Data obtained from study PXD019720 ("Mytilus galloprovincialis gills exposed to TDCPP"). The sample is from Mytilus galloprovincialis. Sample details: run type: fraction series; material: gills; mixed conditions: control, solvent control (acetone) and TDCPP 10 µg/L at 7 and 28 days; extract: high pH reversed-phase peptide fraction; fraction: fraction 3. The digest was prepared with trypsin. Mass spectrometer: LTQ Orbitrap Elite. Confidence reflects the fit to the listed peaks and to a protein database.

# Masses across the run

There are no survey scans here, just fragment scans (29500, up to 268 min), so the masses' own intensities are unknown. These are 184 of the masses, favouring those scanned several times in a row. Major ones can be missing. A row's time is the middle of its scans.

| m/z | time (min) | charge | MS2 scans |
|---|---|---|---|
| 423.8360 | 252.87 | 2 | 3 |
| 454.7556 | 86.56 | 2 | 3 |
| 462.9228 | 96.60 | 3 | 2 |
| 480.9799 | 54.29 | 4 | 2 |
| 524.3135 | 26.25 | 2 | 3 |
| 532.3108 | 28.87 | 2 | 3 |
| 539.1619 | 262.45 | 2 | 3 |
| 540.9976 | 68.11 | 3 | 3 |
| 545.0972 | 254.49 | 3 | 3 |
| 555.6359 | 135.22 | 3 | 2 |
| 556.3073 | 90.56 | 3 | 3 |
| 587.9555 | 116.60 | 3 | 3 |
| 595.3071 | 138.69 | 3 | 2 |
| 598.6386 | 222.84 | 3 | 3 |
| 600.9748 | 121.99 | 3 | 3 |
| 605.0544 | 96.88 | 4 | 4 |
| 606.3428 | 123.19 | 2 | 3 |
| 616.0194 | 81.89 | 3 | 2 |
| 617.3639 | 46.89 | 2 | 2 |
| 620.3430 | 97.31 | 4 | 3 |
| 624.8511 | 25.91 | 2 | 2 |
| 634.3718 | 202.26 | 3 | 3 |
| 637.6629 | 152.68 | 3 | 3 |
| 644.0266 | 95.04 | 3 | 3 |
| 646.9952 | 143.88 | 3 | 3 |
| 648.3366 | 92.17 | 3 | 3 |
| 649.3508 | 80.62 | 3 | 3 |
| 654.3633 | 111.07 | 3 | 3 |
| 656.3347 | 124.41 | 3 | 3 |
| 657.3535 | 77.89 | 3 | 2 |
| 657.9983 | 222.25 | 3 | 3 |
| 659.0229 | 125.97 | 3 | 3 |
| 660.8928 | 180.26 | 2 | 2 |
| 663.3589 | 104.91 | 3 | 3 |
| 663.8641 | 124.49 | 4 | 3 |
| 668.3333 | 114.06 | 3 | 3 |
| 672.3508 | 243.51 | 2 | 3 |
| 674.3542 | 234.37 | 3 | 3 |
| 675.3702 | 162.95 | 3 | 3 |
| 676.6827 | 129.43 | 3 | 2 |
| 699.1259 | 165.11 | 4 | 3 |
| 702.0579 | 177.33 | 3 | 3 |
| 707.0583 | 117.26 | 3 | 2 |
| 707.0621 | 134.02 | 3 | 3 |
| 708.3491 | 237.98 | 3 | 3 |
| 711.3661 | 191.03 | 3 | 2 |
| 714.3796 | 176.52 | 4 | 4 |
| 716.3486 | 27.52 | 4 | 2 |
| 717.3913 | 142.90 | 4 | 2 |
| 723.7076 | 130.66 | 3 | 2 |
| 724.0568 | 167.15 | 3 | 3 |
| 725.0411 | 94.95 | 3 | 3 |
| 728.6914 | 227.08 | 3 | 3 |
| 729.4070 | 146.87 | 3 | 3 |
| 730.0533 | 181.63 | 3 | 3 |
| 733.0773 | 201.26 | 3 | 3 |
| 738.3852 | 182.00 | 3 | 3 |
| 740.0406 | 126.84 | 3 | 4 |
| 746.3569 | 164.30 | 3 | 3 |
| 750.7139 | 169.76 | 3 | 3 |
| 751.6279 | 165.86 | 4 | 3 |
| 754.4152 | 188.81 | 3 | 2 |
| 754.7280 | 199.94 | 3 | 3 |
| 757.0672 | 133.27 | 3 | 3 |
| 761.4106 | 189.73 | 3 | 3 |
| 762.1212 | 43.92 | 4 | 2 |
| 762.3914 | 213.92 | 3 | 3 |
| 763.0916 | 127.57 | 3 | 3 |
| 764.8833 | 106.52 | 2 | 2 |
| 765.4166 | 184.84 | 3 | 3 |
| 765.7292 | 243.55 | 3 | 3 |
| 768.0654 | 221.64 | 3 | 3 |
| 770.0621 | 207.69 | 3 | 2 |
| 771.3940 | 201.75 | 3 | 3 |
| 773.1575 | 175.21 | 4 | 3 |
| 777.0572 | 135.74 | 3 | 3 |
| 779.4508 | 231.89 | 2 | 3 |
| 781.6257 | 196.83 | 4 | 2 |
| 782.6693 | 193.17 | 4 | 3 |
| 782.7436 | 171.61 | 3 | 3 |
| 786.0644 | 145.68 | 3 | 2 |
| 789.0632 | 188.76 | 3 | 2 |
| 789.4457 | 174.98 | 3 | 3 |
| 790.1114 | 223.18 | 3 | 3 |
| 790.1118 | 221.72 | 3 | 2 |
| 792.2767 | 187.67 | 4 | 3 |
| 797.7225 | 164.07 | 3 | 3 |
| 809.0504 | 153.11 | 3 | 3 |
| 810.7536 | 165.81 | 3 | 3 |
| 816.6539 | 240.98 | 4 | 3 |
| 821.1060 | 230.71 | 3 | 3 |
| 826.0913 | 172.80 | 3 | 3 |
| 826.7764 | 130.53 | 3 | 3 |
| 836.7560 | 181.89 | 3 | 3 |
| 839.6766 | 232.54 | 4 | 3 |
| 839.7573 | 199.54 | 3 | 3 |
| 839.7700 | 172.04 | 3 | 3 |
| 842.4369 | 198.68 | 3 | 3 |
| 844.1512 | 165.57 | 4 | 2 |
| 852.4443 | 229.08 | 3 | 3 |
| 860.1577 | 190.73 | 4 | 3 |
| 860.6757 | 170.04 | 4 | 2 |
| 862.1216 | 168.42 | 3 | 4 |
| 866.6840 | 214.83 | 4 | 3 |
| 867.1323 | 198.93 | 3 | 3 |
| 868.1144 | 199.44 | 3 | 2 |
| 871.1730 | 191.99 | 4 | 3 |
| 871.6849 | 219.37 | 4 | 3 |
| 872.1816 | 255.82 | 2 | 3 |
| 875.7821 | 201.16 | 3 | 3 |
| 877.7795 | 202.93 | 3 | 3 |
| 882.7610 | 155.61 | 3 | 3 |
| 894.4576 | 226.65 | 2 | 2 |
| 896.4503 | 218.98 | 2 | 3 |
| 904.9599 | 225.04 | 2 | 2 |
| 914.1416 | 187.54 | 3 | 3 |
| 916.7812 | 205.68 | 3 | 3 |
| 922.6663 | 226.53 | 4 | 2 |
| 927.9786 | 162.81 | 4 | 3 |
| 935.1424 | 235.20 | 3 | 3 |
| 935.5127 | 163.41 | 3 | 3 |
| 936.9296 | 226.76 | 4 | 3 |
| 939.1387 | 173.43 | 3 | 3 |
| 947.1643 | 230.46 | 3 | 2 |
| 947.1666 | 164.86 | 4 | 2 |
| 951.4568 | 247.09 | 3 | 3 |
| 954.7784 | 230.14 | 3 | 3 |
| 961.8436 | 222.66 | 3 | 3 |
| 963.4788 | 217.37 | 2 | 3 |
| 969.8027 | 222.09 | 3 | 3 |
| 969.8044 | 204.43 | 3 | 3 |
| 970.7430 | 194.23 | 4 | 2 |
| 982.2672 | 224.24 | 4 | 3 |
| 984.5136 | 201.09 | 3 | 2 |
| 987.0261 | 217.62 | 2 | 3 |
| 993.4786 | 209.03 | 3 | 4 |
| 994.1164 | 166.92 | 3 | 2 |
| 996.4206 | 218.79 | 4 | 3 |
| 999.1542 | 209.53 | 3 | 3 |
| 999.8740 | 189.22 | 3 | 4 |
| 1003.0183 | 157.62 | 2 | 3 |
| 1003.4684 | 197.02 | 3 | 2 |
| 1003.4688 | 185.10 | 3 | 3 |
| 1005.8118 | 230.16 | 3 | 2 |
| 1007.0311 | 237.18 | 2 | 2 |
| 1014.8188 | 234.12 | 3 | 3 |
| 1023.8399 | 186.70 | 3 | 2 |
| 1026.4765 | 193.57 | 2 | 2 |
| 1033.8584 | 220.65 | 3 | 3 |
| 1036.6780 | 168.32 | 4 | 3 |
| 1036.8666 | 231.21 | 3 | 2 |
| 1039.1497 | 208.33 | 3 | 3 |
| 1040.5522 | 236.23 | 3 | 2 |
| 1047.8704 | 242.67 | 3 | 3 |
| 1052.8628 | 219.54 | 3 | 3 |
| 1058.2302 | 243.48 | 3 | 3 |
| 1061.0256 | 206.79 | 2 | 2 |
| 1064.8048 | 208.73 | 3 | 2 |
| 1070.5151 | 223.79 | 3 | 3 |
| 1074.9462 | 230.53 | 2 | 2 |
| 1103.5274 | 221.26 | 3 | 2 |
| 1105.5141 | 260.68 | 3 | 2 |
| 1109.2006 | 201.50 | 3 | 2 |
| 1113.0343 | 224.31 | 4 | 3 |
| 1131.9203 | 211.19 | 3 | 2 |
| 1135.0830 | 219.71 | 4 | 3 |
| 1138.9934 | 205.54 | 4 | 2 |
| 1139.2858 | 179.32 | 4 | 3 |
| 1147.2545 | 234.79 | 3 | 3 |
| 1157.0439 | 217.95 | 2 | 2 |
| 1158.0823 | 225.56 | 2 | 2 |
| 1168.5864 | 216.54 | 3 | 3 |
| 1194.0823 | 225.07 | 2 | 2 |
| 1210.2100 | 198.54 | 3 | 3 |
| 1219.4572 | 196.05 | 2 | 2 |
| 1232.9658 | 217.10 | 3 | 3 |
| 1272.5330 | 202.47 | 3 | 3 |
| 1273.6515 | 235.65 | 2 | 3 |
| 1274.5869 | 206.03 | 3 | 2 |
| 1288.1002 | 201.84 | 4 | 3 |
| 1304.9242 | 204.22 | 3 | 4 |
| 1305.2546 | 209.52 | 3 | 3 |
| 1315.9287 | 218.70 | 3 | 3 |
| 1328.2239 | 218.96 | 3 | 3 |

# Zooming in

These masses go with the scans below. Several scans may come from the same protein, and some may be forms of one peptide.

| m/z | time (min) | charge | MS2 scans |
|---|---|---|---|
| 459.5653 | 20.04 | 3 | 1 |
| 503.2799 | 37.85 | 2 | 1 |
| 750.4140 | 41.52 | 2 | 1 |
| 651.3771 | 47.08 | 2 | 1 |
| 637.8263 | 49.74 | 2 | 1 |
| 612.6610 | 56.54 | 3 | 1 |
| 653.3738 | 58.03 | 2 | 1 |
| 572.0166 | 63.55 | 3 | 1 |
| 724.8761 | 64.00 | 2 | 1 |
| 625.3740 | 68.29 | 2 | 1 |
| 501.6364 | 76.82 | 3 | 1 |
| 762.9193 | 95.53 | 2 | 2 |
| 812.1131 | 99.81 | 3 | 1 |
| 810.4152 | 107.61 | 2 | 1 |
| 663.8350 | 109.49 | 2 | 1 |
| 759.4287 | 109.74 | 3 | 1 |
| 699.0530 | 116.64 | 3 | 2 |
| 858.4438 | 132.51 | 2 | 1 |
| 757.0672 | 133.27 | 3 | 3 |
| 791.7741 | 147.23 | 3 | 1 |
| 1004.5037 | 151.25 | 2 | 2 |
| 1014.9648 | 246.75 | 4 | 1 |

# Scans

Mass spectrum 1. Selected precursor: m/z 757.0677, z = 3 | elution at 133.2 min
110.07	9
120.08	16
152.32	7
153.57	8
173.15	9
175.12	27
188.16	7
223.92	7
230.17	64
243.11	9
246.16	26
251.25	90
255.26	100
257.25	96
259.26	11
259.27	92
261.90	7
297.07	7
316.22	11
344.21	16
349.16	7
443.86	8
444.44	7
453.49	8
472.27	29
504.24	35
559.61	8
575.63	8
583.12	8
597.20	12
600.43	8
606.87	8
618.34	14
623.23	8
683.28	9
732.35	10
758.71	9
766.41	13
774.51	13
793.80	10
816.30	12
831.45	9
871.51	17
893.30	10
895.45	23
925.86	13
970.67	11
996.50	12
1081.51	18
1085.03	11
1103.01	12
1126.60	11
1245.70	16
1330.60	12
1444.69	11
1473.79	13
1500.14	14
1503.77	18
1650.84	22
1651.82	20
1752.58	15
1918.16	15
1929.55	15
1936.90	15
Candidates:
* (tmt)-NQFFEEGVK(tmt)LDEEAR - 0.99
Annotation:
mz,ion
120.08,immonium F
175.12,y1
230.17,whole tag
246.16,y2
316.22,a1
344.21,b1
472.27,b2
504.24,y4
732.35,y6
766.41,b4
895.45,b5
1081.51,b7
1245.70,y9
1503.77,y11
1650.84,y12

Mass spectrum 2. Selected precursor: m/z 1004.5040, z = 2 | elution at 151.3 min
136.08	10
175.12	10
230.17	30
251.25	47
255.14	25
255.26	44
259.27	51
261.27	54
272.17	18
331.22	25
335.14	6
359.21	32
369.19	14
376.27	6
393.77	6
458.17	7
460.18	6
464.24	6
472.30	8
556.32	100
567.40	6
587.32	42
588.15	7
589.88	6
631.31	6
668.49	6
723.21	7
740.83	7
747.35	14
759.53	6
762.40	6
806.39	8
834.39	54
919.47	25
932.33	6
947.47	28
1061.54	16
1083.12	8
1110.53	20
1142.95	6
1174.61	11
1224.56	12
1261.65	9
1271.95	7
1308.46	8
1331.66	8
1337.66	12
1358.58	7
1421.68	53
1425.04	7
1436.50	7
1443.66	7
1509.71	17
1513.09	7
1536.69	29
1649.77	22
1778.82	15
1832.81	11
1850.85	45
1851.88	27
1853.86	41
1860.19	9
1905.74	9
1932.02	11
Candidates:
* (tmt)-EIDC(cam)SIYNLDGINPR - 0.99
Annotation:
mz,ion
136.08,immonium Y
175.12,y1
230.17,whole tag
255.14,y2-NH3
272.17,y2
331.22,a1
359.21,b1
369.19,y3-NH3
472.30,b2
556.32,y5
587.32,b3
747.35,b4
806.39,a5
834.39,b5
919.47,a6
947.47,b6
1061.54,y9
1110.53,b7
1174.61,y10
1261.65,y11
1337.66,b9
1421.68,y12
1509.71,b11

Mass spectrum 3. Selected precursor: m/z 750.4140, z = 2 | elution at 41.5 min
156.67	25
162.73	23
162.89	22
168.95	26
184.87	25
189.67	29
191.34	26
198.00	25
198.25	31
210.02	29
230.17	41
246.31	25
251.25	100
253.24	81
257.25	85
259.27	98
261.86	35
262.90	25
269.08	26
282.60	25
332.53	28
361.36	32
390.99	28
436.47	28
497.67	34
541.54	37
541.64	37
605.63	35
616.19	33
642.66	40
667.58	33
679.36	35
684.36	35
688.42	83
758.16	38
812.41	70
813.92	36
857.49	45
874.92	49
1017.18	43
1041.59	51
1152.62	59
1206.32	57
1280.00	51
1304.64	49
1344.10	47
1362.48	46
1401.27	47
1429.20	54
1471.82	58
Candidates:
* (tmt)-DNPQQPNTK(tmt) - 0.90
Annotation:
mz,ion
230.17,whole tag
684.36,b4
688.42,y4
812.41,b5
1041.59,y7

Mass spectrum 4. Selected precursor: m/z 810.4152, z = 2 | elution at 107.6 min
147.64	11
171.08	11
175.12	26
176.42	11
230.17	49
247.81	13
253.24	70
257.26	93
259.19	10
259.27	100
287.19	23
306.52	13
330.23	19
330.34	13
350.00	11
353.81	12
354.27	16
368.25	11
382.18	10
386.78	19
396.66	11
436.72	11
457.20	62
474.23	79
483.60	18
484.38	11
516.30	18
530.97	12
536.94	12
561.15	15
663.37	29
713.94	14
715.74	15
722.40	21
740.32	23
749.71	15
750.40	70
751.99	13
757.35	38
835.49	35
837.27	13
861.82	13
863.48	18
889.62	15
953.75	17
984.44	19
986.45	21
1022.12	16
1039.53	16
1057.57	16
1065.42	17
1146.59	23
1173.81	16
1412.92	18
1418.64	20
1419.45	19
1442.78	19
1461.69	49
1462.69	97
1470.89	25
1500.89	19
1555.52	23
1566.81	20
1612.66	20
Candidates:
* (tmt)-GATGFSIPGEP(ox)GER - 0.70
Annotation:
mz,ion
175.12,y1
230.17,whole tag
259.19,a1
287.19,b1
330.23,a2
457.20,y4-NH3
474.23,y4
516.30,b4
663.37,b5
722.40,a6
740.32,y7-NH3
750.40,b6
757.35,y7
835.49,a7
863.48,b7
1146.59,b10

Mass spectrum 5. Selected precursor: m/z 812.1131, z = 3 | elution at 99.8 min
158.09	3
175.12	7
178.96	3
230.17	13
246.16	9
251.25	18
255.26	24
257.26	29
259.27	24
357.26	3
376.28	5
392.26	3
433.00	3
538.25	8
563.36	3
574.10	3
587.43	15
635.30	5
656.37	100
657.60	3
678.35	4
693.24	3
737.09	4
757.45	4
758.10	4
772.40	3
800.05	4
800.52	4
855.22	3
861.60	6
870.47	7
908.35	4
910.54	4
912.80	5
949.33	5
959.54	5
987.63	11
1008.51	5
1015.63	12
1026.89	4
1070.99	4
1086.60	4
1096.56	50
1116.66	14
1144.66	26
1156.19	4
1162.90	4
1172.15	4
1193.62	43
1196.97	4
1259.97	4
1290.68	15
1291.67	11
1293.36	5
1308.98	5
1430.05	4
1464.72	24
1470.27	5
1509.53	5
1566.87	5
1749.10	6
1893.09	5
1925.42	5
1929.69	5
Candidates:
* (tmt)-K(tmt)PTTEEPPPEVDPAIEAR - 0.99
Annotation:
mz,ion
158.09,y1-NH3
175.12,y1
230.17,whole tag
246.16,y2
538.25,internal PPEVD
587.43,b1
635.30,internal PPPEVD
656.37,y6
870.47,y8
987.63,a5
1015.63,b5
1096.56,y10
1144.66,b6
1193.62,y11
1290.68,y12

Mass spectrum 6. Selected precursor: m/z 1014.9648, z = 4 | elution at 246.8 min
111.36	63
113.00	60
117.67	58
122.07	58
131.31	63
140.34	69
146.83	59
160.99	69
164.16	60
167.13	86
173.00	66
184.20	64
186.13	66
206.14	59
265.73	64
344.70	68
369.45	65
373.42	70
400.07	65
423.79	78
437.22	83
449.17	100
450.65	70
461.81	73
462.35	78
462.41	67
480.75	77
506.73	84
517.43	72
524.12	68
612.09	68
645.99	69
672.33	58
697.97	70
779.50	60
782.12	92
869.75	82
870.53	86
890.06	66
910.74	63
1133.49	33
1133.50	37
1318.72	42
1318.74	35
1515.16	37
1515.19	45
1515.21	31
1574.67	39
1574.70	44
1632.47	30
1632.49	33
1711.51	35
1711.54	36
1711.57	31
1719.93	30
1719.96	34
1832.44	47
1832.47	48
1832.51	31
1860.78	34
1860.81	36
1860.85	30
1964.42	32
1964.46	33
Candidates: no reliable match

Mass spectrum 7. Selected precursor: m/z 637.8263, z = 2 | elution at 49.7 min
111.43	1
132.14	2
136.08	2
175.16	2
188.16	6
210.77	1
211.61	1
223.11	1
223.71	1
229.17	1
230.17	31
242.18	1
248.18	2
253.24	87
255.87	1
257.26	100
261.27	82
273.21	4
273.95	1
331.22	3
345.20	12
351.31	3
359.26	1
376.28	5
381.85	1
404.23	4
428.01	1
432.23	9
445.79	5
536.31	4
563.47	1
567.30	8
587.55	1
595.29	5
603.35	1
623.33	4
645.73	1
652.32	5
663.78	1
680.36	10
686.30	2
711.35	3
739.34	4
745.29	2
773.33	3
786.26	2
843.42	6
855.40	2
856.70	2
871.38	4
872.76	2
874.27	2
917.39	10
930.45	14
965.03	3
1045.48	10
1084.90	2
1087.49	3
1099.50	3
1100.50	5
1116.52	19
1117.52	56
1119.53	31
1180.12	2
Candidates:
* (tmt)-DSYGSC(cam)K(tmt) - 0.99
Annotation:
mz,ion
136.08,immonium Y
230.17,whole tag
345.20,b1
376.28,y1
404.23,a2
432.23,b2
536.31,y2
567.30,a3
595.29,b3
623.33,y3
652.32,b4
680.36,y4
711.35,a5
739.34,b5
843.42,y5
930.45,y6

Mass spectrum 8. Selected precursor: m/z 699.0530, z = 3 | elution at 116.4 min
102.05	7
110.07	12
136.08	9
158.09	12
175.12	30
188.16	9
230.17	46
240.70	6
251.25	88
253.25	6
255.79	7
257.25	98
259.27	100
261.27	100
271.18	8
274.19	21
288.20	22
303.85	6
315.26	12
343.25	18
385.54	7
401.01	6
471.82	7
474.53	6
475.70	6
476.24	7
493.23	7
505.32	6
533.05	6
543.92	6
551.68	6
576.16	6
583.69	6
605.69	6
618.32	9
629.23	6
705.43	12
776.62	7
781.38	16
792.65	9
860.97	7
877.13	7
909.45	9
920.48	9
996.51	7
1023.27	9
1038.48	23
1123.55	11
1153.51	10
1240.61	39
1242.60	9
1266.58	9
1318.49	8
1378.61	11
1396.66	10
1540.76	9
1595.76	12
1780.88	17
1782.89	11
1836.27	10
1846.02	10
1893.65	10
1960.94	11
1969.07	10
Candidates:
* (tmt)-IK(tmt)ELDEQYSNELR - 0.99
Annotation:
mz,ion
102.05,immonium E
136.08,immonium Y
158.09,y1-NH3
175.12,y1
230.17,whole tag
271.18,y2-NH3
288.20,y2
315.26,a1
343.25,b1
471.82,b4++
618.32,y5
781.38,y6
909.45,y7
1038.48,y8
1153.51,y9
1266.58,y10
1378.61,y11-NH3

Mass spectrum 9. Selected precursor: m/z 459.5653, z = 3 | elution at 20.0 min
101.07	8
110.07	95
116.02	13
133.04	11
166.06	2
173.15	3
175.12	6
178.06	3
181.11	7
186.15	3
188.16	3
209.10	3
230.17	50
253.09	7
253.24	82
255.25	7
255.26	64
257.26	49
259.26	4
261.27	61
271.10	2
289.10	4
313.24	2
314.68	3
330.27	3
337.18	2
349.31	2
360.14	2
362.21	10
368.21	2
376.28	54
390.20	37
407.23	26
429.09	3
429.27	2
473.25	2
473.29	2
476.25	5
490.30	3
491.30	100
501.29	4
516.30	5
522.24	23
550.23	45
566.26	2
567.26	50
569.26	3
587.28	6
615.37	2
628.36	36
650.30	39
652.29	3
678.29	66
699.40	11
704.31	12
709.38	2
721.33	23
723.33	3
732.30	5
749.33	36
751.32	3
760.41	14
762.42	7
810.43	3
Candidates:
* (tmt)-C(cam)C(cam)QAHDK(tmt) - 0.99
Annotation:
mz,ion
101.07,immonium Q
110.07,immonium H
133.04,immonium C(cam)
181.11,internal AH-CO
209.10,internal AH
230.17,whole tag
253.09,internal HD
289.10,internal C(cam)Q
314.68,y3++
360.14,internal C(cam)QA
362.21,a1
376.28,y1
390.20,b1
473.29,y2-H2O
491.30,y2
522.24,a2
550.23,b2
628.36,y3
650.30,a3
678.29,b3
699.40,y4
721.33,a4
732.30,b4-NH3
749.33,b4
810.43,y5-NH3

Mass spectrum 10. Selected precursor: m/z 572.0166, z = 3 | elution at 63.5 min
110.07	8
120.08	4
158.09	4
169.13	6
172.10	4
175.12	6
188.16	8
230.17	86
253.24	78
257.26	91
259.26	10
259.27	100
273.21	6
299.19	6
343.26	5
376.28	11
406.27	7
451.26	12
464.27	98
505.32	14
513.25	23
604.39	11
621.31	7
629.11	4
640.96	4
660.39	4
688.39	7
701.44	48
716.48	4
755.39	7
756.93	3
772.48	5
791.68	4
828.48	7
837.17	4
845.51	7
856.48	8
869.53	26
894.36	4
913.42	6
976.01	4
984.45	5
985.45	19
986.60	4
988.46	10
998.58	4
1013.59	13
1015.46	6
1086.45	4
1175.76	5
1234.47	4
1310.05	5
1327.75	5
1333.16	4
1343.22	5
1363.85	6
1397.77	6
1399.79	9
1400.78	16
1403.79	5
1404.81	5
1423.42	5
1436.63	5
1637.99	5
Candidates:
* (tmt)-EK(tmt)EPAPVEK(tmt) - 0.99
Annotation:
mz,ion
230.17,whole tag
376.28,y1
505.32,y2
604.39,y3
701.44,y4
716.48,b2
772.48,y5
828.48,b3-NH3
845.51,b3
869.53,y6
998.58,y7
1013.59,b5

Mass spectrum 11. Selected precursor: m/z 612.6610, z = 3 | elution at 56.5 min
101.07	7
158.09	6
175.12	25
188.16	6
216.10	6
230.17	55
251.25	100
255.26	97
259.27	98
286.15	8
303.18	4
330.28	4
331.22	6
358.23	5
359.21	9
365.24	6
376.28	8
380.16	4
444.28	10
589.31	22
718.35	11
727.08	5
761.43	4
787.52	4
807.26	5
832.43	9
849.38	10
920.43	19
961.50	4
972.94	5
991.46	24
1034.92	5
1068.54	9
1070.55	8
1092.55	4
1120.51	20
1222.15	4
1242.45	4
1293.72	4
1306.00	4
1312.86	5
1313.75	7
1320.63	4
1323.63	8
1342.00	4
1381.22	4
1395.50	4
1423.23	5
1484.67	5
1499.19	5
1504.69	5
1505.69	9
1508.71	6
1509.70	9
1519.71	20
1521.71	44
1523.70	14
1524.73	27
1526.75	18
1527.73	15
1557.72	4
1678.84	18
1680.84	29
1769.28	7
Candidates:
* (tmt)-EK(tmt)EAAMEASQQR - 0.99
Annotation:
mz,ion
101.07,immonium Q
158.09,y1-NH3
175.12,y1
230.17,whole tag
286.15,y2-NH3
303.18,y2
331.22,a1
359.21,b1
589.31,y5
718.35,y6
849.38,y7
920.43,y8
991.46,y9
1120.51,y10

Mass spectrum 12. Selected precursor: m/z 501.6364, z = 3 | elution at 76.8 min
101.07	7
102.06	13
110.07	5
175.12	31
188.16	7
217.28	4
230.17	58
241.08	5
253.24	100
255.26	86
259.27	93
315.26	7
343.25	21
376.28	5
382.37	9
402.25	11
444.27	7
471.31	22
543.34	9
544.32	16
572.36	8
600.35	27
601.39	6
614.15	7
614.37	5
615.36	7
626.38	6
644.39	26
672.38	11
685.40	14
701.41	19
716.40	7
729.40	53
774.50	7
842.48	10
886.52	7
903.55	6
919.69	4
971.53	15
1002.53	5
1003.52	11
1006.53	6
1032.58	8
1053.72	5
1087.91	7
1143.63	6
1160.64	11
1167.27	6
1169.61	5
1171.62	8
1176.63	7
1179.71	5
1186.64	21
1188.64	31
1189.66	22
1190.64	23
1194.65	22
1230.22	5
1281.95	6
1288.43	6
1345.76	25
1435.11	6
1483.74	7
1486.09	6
Candidates:
* (tmt)-IQEEIEK(tmt)R - 0.90
* (tmt)-LQEELEK(tmt)R - 0.05
Annotation (top candidate):
mz,ion
101.07,immonium Q
102.06,immonium E
175.12,y1
230.17,whole tag
315.26,a1
343.25,b1
471.31,b2
572.36,a3
600.35,b3
644.39,y3-NH3
701.41,a4
729.40,b4
774.50,y4
842.48,b5
886.52,y5-NH3
903.55,y5
971.53,b6
1032.58,y6
1143.63,y7-NH3
1160.64,y7

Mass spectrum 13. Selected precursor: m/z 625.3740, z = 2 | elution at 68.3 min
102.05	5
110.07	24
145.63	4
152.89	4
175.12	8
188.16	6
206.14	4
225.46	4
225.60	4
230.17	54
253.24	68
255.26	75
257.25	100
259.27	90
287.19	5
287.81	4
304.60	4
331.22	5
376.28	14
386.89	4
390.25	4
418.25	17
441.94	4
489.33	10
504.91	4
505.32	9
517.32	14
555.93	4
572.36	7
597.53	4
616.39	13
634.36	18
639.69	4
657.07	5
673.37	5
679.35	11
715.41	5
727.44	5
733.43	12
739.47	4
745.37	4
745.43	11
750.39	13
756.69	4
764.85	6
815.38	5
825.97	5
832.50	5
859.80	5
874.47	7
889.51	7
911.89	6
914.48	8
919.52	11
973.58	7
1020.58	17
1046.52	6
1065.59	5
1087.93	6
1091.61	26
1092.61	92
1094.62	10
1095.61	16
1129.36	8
Candidates:
* (tmt)-TSVVEEK(tmt) - 0.99
Annotation:
mz,ion
102.05,immonium E
230.17,whole tag
331.22,b1
376.28,y1
390.25,a2
418.25,b2
489.33,a3
505.32,y2
517.32,b3
616.39,b4
634.36,y3
715.41,y4-H2O
733.43,y4
745.43,b5
832.50,y5
874.47,b6
919.52,y6

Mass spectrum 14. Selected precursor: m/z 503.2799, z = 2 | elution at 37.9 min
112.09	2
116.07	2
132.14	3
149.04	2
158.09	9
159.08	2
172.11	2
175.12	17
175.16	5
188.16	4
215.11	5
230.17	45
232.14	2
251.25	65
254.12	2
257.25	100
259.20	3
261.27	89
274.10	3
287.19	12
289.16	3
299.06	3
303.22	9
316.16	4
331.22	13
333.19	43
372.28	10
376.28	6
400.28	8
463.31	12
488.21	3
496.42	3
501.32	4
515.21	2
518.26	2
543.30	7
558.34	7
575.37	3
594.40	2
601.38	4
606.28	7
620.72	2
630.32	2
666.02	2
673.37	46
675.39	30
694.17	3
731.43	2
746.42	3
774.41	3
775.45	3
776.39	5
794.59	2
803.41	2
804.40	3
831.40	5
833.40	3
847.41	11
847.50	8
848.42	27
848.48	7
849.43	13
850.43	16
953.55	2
Candidates:
* (tmt)-GITGDTGR - 0.99
Annotation:
mz,ion
112.09,immonium R-NH3
158.09,y1-NH3
175.12,y1
215.11,y2-NH3
230.17,whole tag
232.14,y2
259.20,a1
274.10,internal TGD
287.19,b1
316.16,y3-NH3
333.19,y3
372.28,a2
400.28,b2
488.21,y5-NH3
501.32,b3
558.34,b4
606.28,y6
673.37,b5
746.42,a6
774.41,b6

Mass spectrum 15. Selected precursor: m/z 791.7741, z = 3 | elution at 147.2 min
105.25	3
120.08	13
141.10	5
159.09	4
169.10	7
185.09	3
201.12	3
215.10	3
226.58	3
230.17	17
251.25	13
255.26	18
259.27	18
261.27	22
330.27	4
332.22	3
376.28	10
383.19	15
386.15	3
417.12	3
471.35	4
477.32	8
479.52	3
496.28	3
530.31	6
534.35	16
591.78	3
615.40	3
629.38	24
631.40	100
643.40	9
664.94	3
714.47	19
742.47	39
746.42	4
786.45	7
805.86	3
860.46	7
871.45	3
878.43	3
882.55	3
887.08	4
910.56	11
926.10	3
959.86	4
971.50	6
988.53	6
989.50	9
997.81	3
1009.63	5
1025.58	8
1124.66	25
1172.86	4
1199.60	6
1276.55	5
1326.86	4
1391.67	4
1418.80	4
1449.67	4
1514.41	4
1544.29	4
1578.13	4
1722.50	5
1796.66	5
Candidates:
* VGDK(tmt)LPAVDLFENDPGTK(tmt) - 0.99
Annotation:
mz,ion
120.08,immonium F
141.10,internal PA-CO
169.10,internal PA
215.10,internal VD
230.17,whole tag
376.28,y1
383.19,internal PAVD
471.35,internal K(tmt)L
477.32,y2
496.28,internal PAVDL
530.31,internal GDK(tmt)
534.35,y3
629.38,b4
631.40,y4
643.40,internal GDK(tmt)L
714.47,a5
742.47,b5
746.42,y5
860.46,y6
882.55,a7
910.56,b7
971.50,y7-H2O
989.50,y7
1009.63,b8
1124.66,b9

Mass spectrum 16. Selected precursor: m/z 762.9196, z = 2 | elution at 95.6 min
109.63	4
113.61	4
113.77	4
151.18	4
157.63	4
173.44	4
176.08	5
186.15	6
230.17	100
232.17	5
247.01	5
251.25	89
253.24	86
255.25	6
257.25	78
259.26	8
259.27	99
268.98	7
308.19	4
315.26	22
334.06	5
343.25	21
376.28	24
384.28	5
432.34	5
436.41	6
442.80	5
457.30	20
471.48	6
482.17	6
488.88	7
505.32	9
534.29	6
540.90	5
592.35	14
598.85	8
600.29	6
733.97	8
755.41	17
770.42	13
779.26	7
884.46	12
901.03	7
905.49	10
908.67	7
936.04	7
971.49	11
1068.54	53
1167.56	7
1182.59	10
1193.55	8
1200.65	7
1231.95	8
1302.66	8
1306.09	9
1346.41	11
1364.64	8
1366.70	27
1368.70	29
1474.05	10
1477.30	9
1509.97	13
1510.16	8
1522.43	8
Candidates:
* (tmt)-INPSEYSEK(tmt) - 0.99
Annotation:
mz,ion
230.17,whole tag
315.26,a1
343.25,b1
376.28,y1
457.30,b2
505.32,y2
592.35,y3
755.41,y4
770.42,b5
971.49,y6
1068.54,y7
1182.59,y8

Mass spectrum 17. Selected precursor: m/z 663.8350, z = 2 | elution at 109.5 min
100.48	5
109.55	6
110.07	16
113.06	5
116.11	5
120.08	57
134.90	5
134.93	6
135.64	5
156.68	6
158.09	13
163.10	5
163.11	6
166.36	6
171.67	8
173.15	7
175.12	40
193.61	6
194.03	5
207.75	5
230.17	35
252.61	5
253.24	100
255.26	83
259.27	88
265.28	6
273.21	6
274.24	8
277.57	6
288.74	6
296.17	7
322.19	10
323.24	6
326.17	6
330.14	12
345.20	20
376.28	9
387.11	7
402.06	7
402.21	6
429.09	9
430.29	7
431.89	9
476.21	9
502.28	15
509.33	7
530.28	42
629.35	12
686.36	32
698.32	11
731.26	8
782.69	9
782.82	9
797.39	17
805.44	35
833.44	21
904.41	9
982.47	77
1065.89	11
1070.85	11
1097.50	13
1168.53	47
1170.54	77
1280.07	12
Candidates:
* (tmt)-DGQVGFFGDR - 0.99
Annotation:
mz,ion
120.08,immonium F
158.09,y1-NH3
175.12,y1
230.17,whole tag
330.14,y3-NH3
345.20,b1
402.21,b2
502.28,a3
530.28,b3
629.35,b4
686.36,b5
698.32,y6
797.39,y7
805.44,a6
833.44,b6
982.47,y9

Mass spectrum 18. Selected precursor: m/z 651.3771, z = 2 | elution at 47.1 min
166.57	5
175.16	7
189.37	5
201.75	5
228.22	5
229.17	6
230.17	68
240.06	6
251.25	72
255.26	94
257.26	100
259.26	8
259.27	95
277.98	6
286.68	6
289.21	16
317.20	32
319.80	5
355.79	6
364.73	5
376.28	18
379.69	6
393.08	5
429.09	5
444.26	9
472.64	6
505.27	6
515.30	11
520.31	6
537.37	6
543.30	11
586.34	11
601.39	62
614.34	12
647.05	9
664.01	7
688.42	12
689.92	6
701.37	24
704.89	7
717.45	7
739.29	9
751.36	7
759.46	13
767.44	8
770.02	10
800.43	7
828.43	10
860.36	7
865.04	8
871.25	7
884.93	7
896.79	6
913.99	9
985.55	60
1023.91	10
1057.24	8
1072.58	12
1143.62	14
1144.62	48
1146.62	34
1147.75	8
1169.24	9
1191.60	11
Candidates:
* (tmt)-SPEASPQK(tmt) - 0.98
Annotation:
mz,ion
230.17,whole tag
289.21,a1
317.20,b1
376.28,y1
515.30,a3
543.30,b3
586.34,a4
601.39,y3
614.34,b4
688.42,y4
701.37,b5
759.46,y5
985.55,y7

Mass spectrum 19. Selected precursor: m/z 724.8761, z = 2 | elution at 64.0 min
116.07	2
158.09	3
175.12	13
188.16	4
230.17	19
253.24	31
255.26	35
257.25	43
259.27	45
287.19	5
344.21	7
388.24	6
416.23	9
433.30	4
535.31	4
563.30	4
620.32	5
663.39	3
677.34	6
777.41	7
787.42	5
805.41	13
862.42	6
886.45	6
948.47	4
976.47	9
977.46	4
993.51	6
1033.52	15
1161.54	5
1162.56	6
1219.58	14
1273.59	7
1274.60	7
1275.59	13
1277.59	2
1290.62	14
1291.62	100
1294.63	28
Candidates:
* (tmt)-GEFGGQGNQGIR - 0.99
Annotation:
mz,ion
158.09,y1-NH3
175.12,y1
230.17,whole tag
287.19,b1
388.24,a2
416.23,b2
535.31,a3
563.30,b3
620.32,b4
677.34,b5
777.41,a6
805.41,b6
862.42,b7
886.45,y9
948.47,a8
976.47,b8
1033.52,y10
1161.54,b10
1162.56,y11

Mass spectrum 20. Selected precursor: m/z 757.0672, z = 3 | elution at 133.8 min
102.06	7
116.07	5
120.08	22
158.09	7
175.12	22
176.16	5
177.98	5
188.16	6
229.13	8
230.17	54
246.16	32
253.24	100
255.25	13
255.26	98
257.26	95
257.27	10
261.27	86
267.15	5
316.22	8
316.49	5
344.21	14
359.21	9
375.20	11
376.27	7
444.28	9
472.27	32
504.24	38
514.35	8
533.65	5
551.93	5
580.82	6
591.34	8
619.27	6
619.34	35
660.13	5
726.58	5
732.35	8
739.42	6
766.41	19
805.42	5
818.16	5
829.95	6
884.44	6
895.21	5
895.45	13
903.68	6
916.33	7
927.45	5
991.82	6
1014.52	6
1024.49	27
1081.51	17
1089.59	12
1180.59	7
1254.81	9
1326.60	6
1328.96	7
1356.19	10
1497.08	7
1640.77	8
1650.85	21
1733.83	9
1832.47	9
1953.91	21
Same precursor as scan 1. Recurring here: scan 1's b4, b5, b7, y1, y2, y4, y6 and y12.
Candidates:
* (tmt)-NQFFEEGVK(tmt)LDEEAR - 0.99
Annotation:
mz,ion
102.06,immonium E
120.08,immonium F
158.09,y1-NH3
175.12,y1
229.13,y2-NH3
230.17,whole tag
246.16,y2
316.22,a1
344.21,b1
375.20,y3
444.28,a2
472.27,b2
504.24,y4
514.35,internal GVK(tmt)
591.34,a3
619.27,y5
619.34,b3
732.35,y6
766.41,b4
895.45,b5
1024.49,b6
1081.51,b7
1180.59,b8
1650.85,y12

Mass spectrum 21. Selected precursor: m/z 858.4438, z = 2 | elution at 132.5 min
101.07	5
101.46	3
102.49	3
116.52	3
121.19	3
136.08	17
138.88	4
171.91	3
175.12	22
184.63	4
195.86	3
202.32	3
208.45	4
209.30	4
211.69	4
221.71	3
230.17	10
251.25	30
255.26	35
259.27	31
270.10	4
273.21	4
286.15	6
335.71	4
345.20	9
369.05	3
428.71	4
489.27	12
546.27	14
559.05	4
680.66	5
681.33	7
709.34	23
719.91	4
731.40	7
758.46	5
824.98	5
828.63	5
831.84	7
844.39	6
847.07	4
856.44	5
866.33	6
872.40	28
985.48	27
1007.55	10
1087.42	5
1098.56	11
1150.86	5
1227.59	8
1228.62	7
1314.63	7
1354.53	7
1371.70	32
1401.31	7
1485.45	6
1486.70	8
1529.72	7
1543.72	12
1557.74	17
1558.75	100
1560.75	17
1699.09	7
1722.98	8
Candidates:
* (tmt)-DSNYYLLESVQR - 0.99
Annotation:
mz,ion
101.07,immonium Q
136.08,immonium Y
175.12,y1
230.17,whole tag
286.15,y2-NH3
345.20,b1
489.27,y4
546.27,b3
681.33,a4
709.34,b4
731.40,y6
872.40,b5
985.48,b6
1007.55,y8
1098.56,b7
1227.59,b8
1314.63,b9
1371.70,y11

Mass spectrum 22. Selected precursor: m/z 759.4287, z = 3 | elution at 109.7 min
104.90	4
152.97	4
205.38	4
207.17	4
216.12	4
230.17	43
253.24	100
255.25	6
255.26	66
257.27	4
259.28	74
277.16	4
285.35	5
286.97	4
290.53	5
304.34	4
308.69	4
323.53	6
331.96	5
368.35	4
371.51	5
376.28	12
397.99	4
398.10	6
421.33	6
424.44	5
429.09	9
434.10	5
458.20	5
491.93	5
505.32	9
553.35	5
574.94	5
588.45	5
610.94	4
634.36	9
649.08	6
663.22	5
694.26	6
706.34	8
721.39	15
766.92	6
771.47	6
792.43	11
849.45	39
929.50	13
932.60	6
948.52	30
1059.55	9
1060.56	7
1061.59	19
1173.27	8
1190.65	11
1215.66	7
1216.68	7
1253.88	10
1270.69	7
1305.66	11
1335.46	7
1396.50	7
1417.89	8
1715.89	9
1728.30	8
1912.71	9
Candidates:
* (tmt)-NGNK(tmt)VDEIVGASEEK(tmt) - 0.99
Annotation:
mz,ion
230.17,whole tag
376.28,y1
505.32,y2
634.36,y3
721.39,y4
792.43,y5
849.45,y6
929.50,y13-H2O++
948.52,y7
1061.59,y8
1190.65,y9
1215.66,b7
1305.66,y10

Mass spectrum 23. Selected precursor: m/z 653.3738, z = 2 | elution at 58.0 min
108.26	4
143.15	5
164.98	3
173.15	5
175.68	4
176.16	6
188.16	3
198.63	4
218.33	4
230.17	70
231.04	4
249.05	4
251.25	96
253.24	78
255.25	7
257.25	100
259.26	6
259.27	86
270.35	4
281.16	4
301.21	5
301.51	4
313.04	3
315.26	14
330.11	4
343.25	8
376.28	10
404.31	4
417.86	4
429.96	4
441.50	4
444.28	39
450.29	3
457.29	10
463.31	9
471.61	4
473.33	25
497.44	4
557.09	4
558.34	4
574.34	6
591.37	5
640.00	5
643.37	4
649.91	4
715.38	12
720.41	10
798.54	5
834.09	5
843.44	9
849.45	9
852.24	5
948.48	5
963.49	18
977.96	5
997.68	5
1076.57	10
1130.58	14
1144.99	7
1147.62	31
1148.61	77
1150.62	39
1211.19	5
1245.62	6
Candidates:
* (tmt)-LNEEQSK(tmt) - 0.90
Annotation:
mz,ion
230.17,whole tag
315.26,a1
343.25,b1
376.28,y1
457.29,b2
463.31,y2
558.34,a3
574.34,y3-NH3
591.37,y3
715.38,b4
720.41,y4
843.44,b5
849.45,y5
963.49,y6

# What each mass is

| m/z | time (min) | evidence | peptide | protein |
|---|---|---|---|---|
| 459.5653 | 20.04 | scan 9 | (tmt)-C(cam)C(cam)QAHDK(tmt) | Phospholipase A2 (A0A8B6EZL4) |
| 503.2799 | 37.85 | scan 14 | (tmt)-GITGDTGR | Collagen, type IV, alpha (A0A8B6CMT7) |
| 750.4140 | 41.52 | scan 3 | (tmt)-DNPQQPNTK(tmt) | Uncharacterized protein (A0A8B6HDP9) |
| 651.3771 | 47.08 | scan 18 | (tmt)-SPEASPQK(tmt) | STE20-like kinase (A0A8B6CCH4) |
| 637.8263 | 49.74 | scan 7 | (tmt)-DSYGSC(cam)K(tmt) | Phospholipase A2 (A0A8B6EZL4) |
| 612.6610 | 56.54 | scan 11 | (tmt)-EK(tmt)EAAMEASQQR | Cilia- and flagella-associated protein 45 (A0A8B6EZW6) |
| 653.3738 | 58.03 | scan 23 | (tmt)-LNEEQSK(tmt) | Uncharacterized protein (A0A8B6HDP9) |
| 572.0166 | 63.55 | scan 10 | (tmt)-EK(tmt)EPAPVEK(tmt) | STE20-like kinase (A0A8B6CCH4) |
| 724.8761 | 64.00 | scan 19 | (tmt)-GEFGGQGNQGIR | Collagen, type IV, alpha (A0A8B6CMT7) |
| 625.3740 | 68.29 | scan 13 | (tmt)-TSVVEEK(tmt) | STE20-like kinase (A0A8B6CCH4) |
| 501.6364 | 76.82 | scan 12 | (tmt)-IQEEIEK(tmt)R | Cilia- and flagella-associated protein 45 (A0A8B6EZW6) |
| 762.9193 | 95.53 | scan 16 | (tmt)-INPSEYSEK(tmt) | glutamate dehydrogenase [NAD(P)(+)] (A0A8B6DQP9) |
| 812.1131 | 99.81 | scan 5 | (tmt)-K(tmt)PTTEEPPPEVDPAIEAR | a variant or close relative of Glucosidase 2 subunit beta (A0A8B6BHJ8) |
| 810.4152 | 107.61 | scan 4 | (tmt)-GATGFSIPGEP(ox)GER (uncertain) | Collagen, type IV, alpha (A0A8B6CMT7), if the peptide is right |
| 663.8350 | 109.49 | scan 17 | (tmt)-DGQVGFFGDR | Collagen, type IV, alpha (A0A8B6CMT7) |
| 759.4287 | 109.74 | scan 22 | (tmt)-NGNK(tmt)VDEIVGASEEK(tmt) | Thioredoxin (I6RDZ5) |
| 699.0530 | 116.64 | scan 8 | (tmt)-IK(tmt)ELDEQYSNELR | STE20-like kinase (A0A8B6CCH4) |
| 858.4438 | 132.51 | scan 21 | (tmt)-DSNYYLLESVQR | glutamate dehydrogenase [NAD(P)(+)] (A0A8B6DQP9) |
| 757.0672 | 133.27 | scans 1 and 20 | (tmt)-NQFFEEGVK(tmt)LDEEAR | Cilia- and flagella-associated protein 45 (A0A8B6EZW6) |
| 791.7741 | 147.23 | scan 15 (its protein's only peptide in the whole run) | VGDK(tmt)LPAVDLFENDPGTK(tmt) | Peroxiredoxin-5 (A0A8B6GKK6) (rests on one peptide) |
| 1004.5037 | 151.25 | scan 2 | (tmt)-EIDC(cam)SIYNLDGINPR | glutamate dehydrogenase [NAD(P)(+)] (A0A8B6DQP9) |
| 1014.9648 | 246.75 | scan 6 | no label | - |

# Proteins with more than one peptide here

- Scans 1, 11, 12 and 20: 3 peptides of Cilia- and flagella-associated protein 45 (MGAL_10B036346, A0A8B6EZW6). These scans cover residues 144-155, 252-259 and 504-518 of its 560 residues.
- Scans 2, 16 and 21: 3 peptides of glutamate dehydrogenase [NAD(P)(+)] (MGAL_10B037537, A0A8B6DQP9). These scans cover residues 172-180, 316-330 and 445-456 of its 542 residues.
- Scans 3 and 23: 2 peptides of Uncharacterized protein (MGAL_10B064782, A0A8B6HDP9). These scans cover residues 63-69 and 386-394 of its 503 residues.
- Scans 7 and 9: 2 peptides of Phospholipase A2 (MGAL_10B045929, A0A8B6EZL4). These scans cover residues 102-108 and 139-145 of its 172 residues.
- Scans 8, 10, 13 and 18: 4 peptides of STE20-like kinase (MGAL_10B065022, A0A8B6CCH4). These scans cover residues 375-381, 408-416, 487-494 and 1193-1205 of its 1271 residues.
- Scans 14, 17 and 19: 3 peptides of Collagen, type IV, alpha (MGAL_10B012425, A0A8B6CMT7). These scans cover residues 66-87 and 333-340 of its 1734 residues. Scan 4 may belong here too.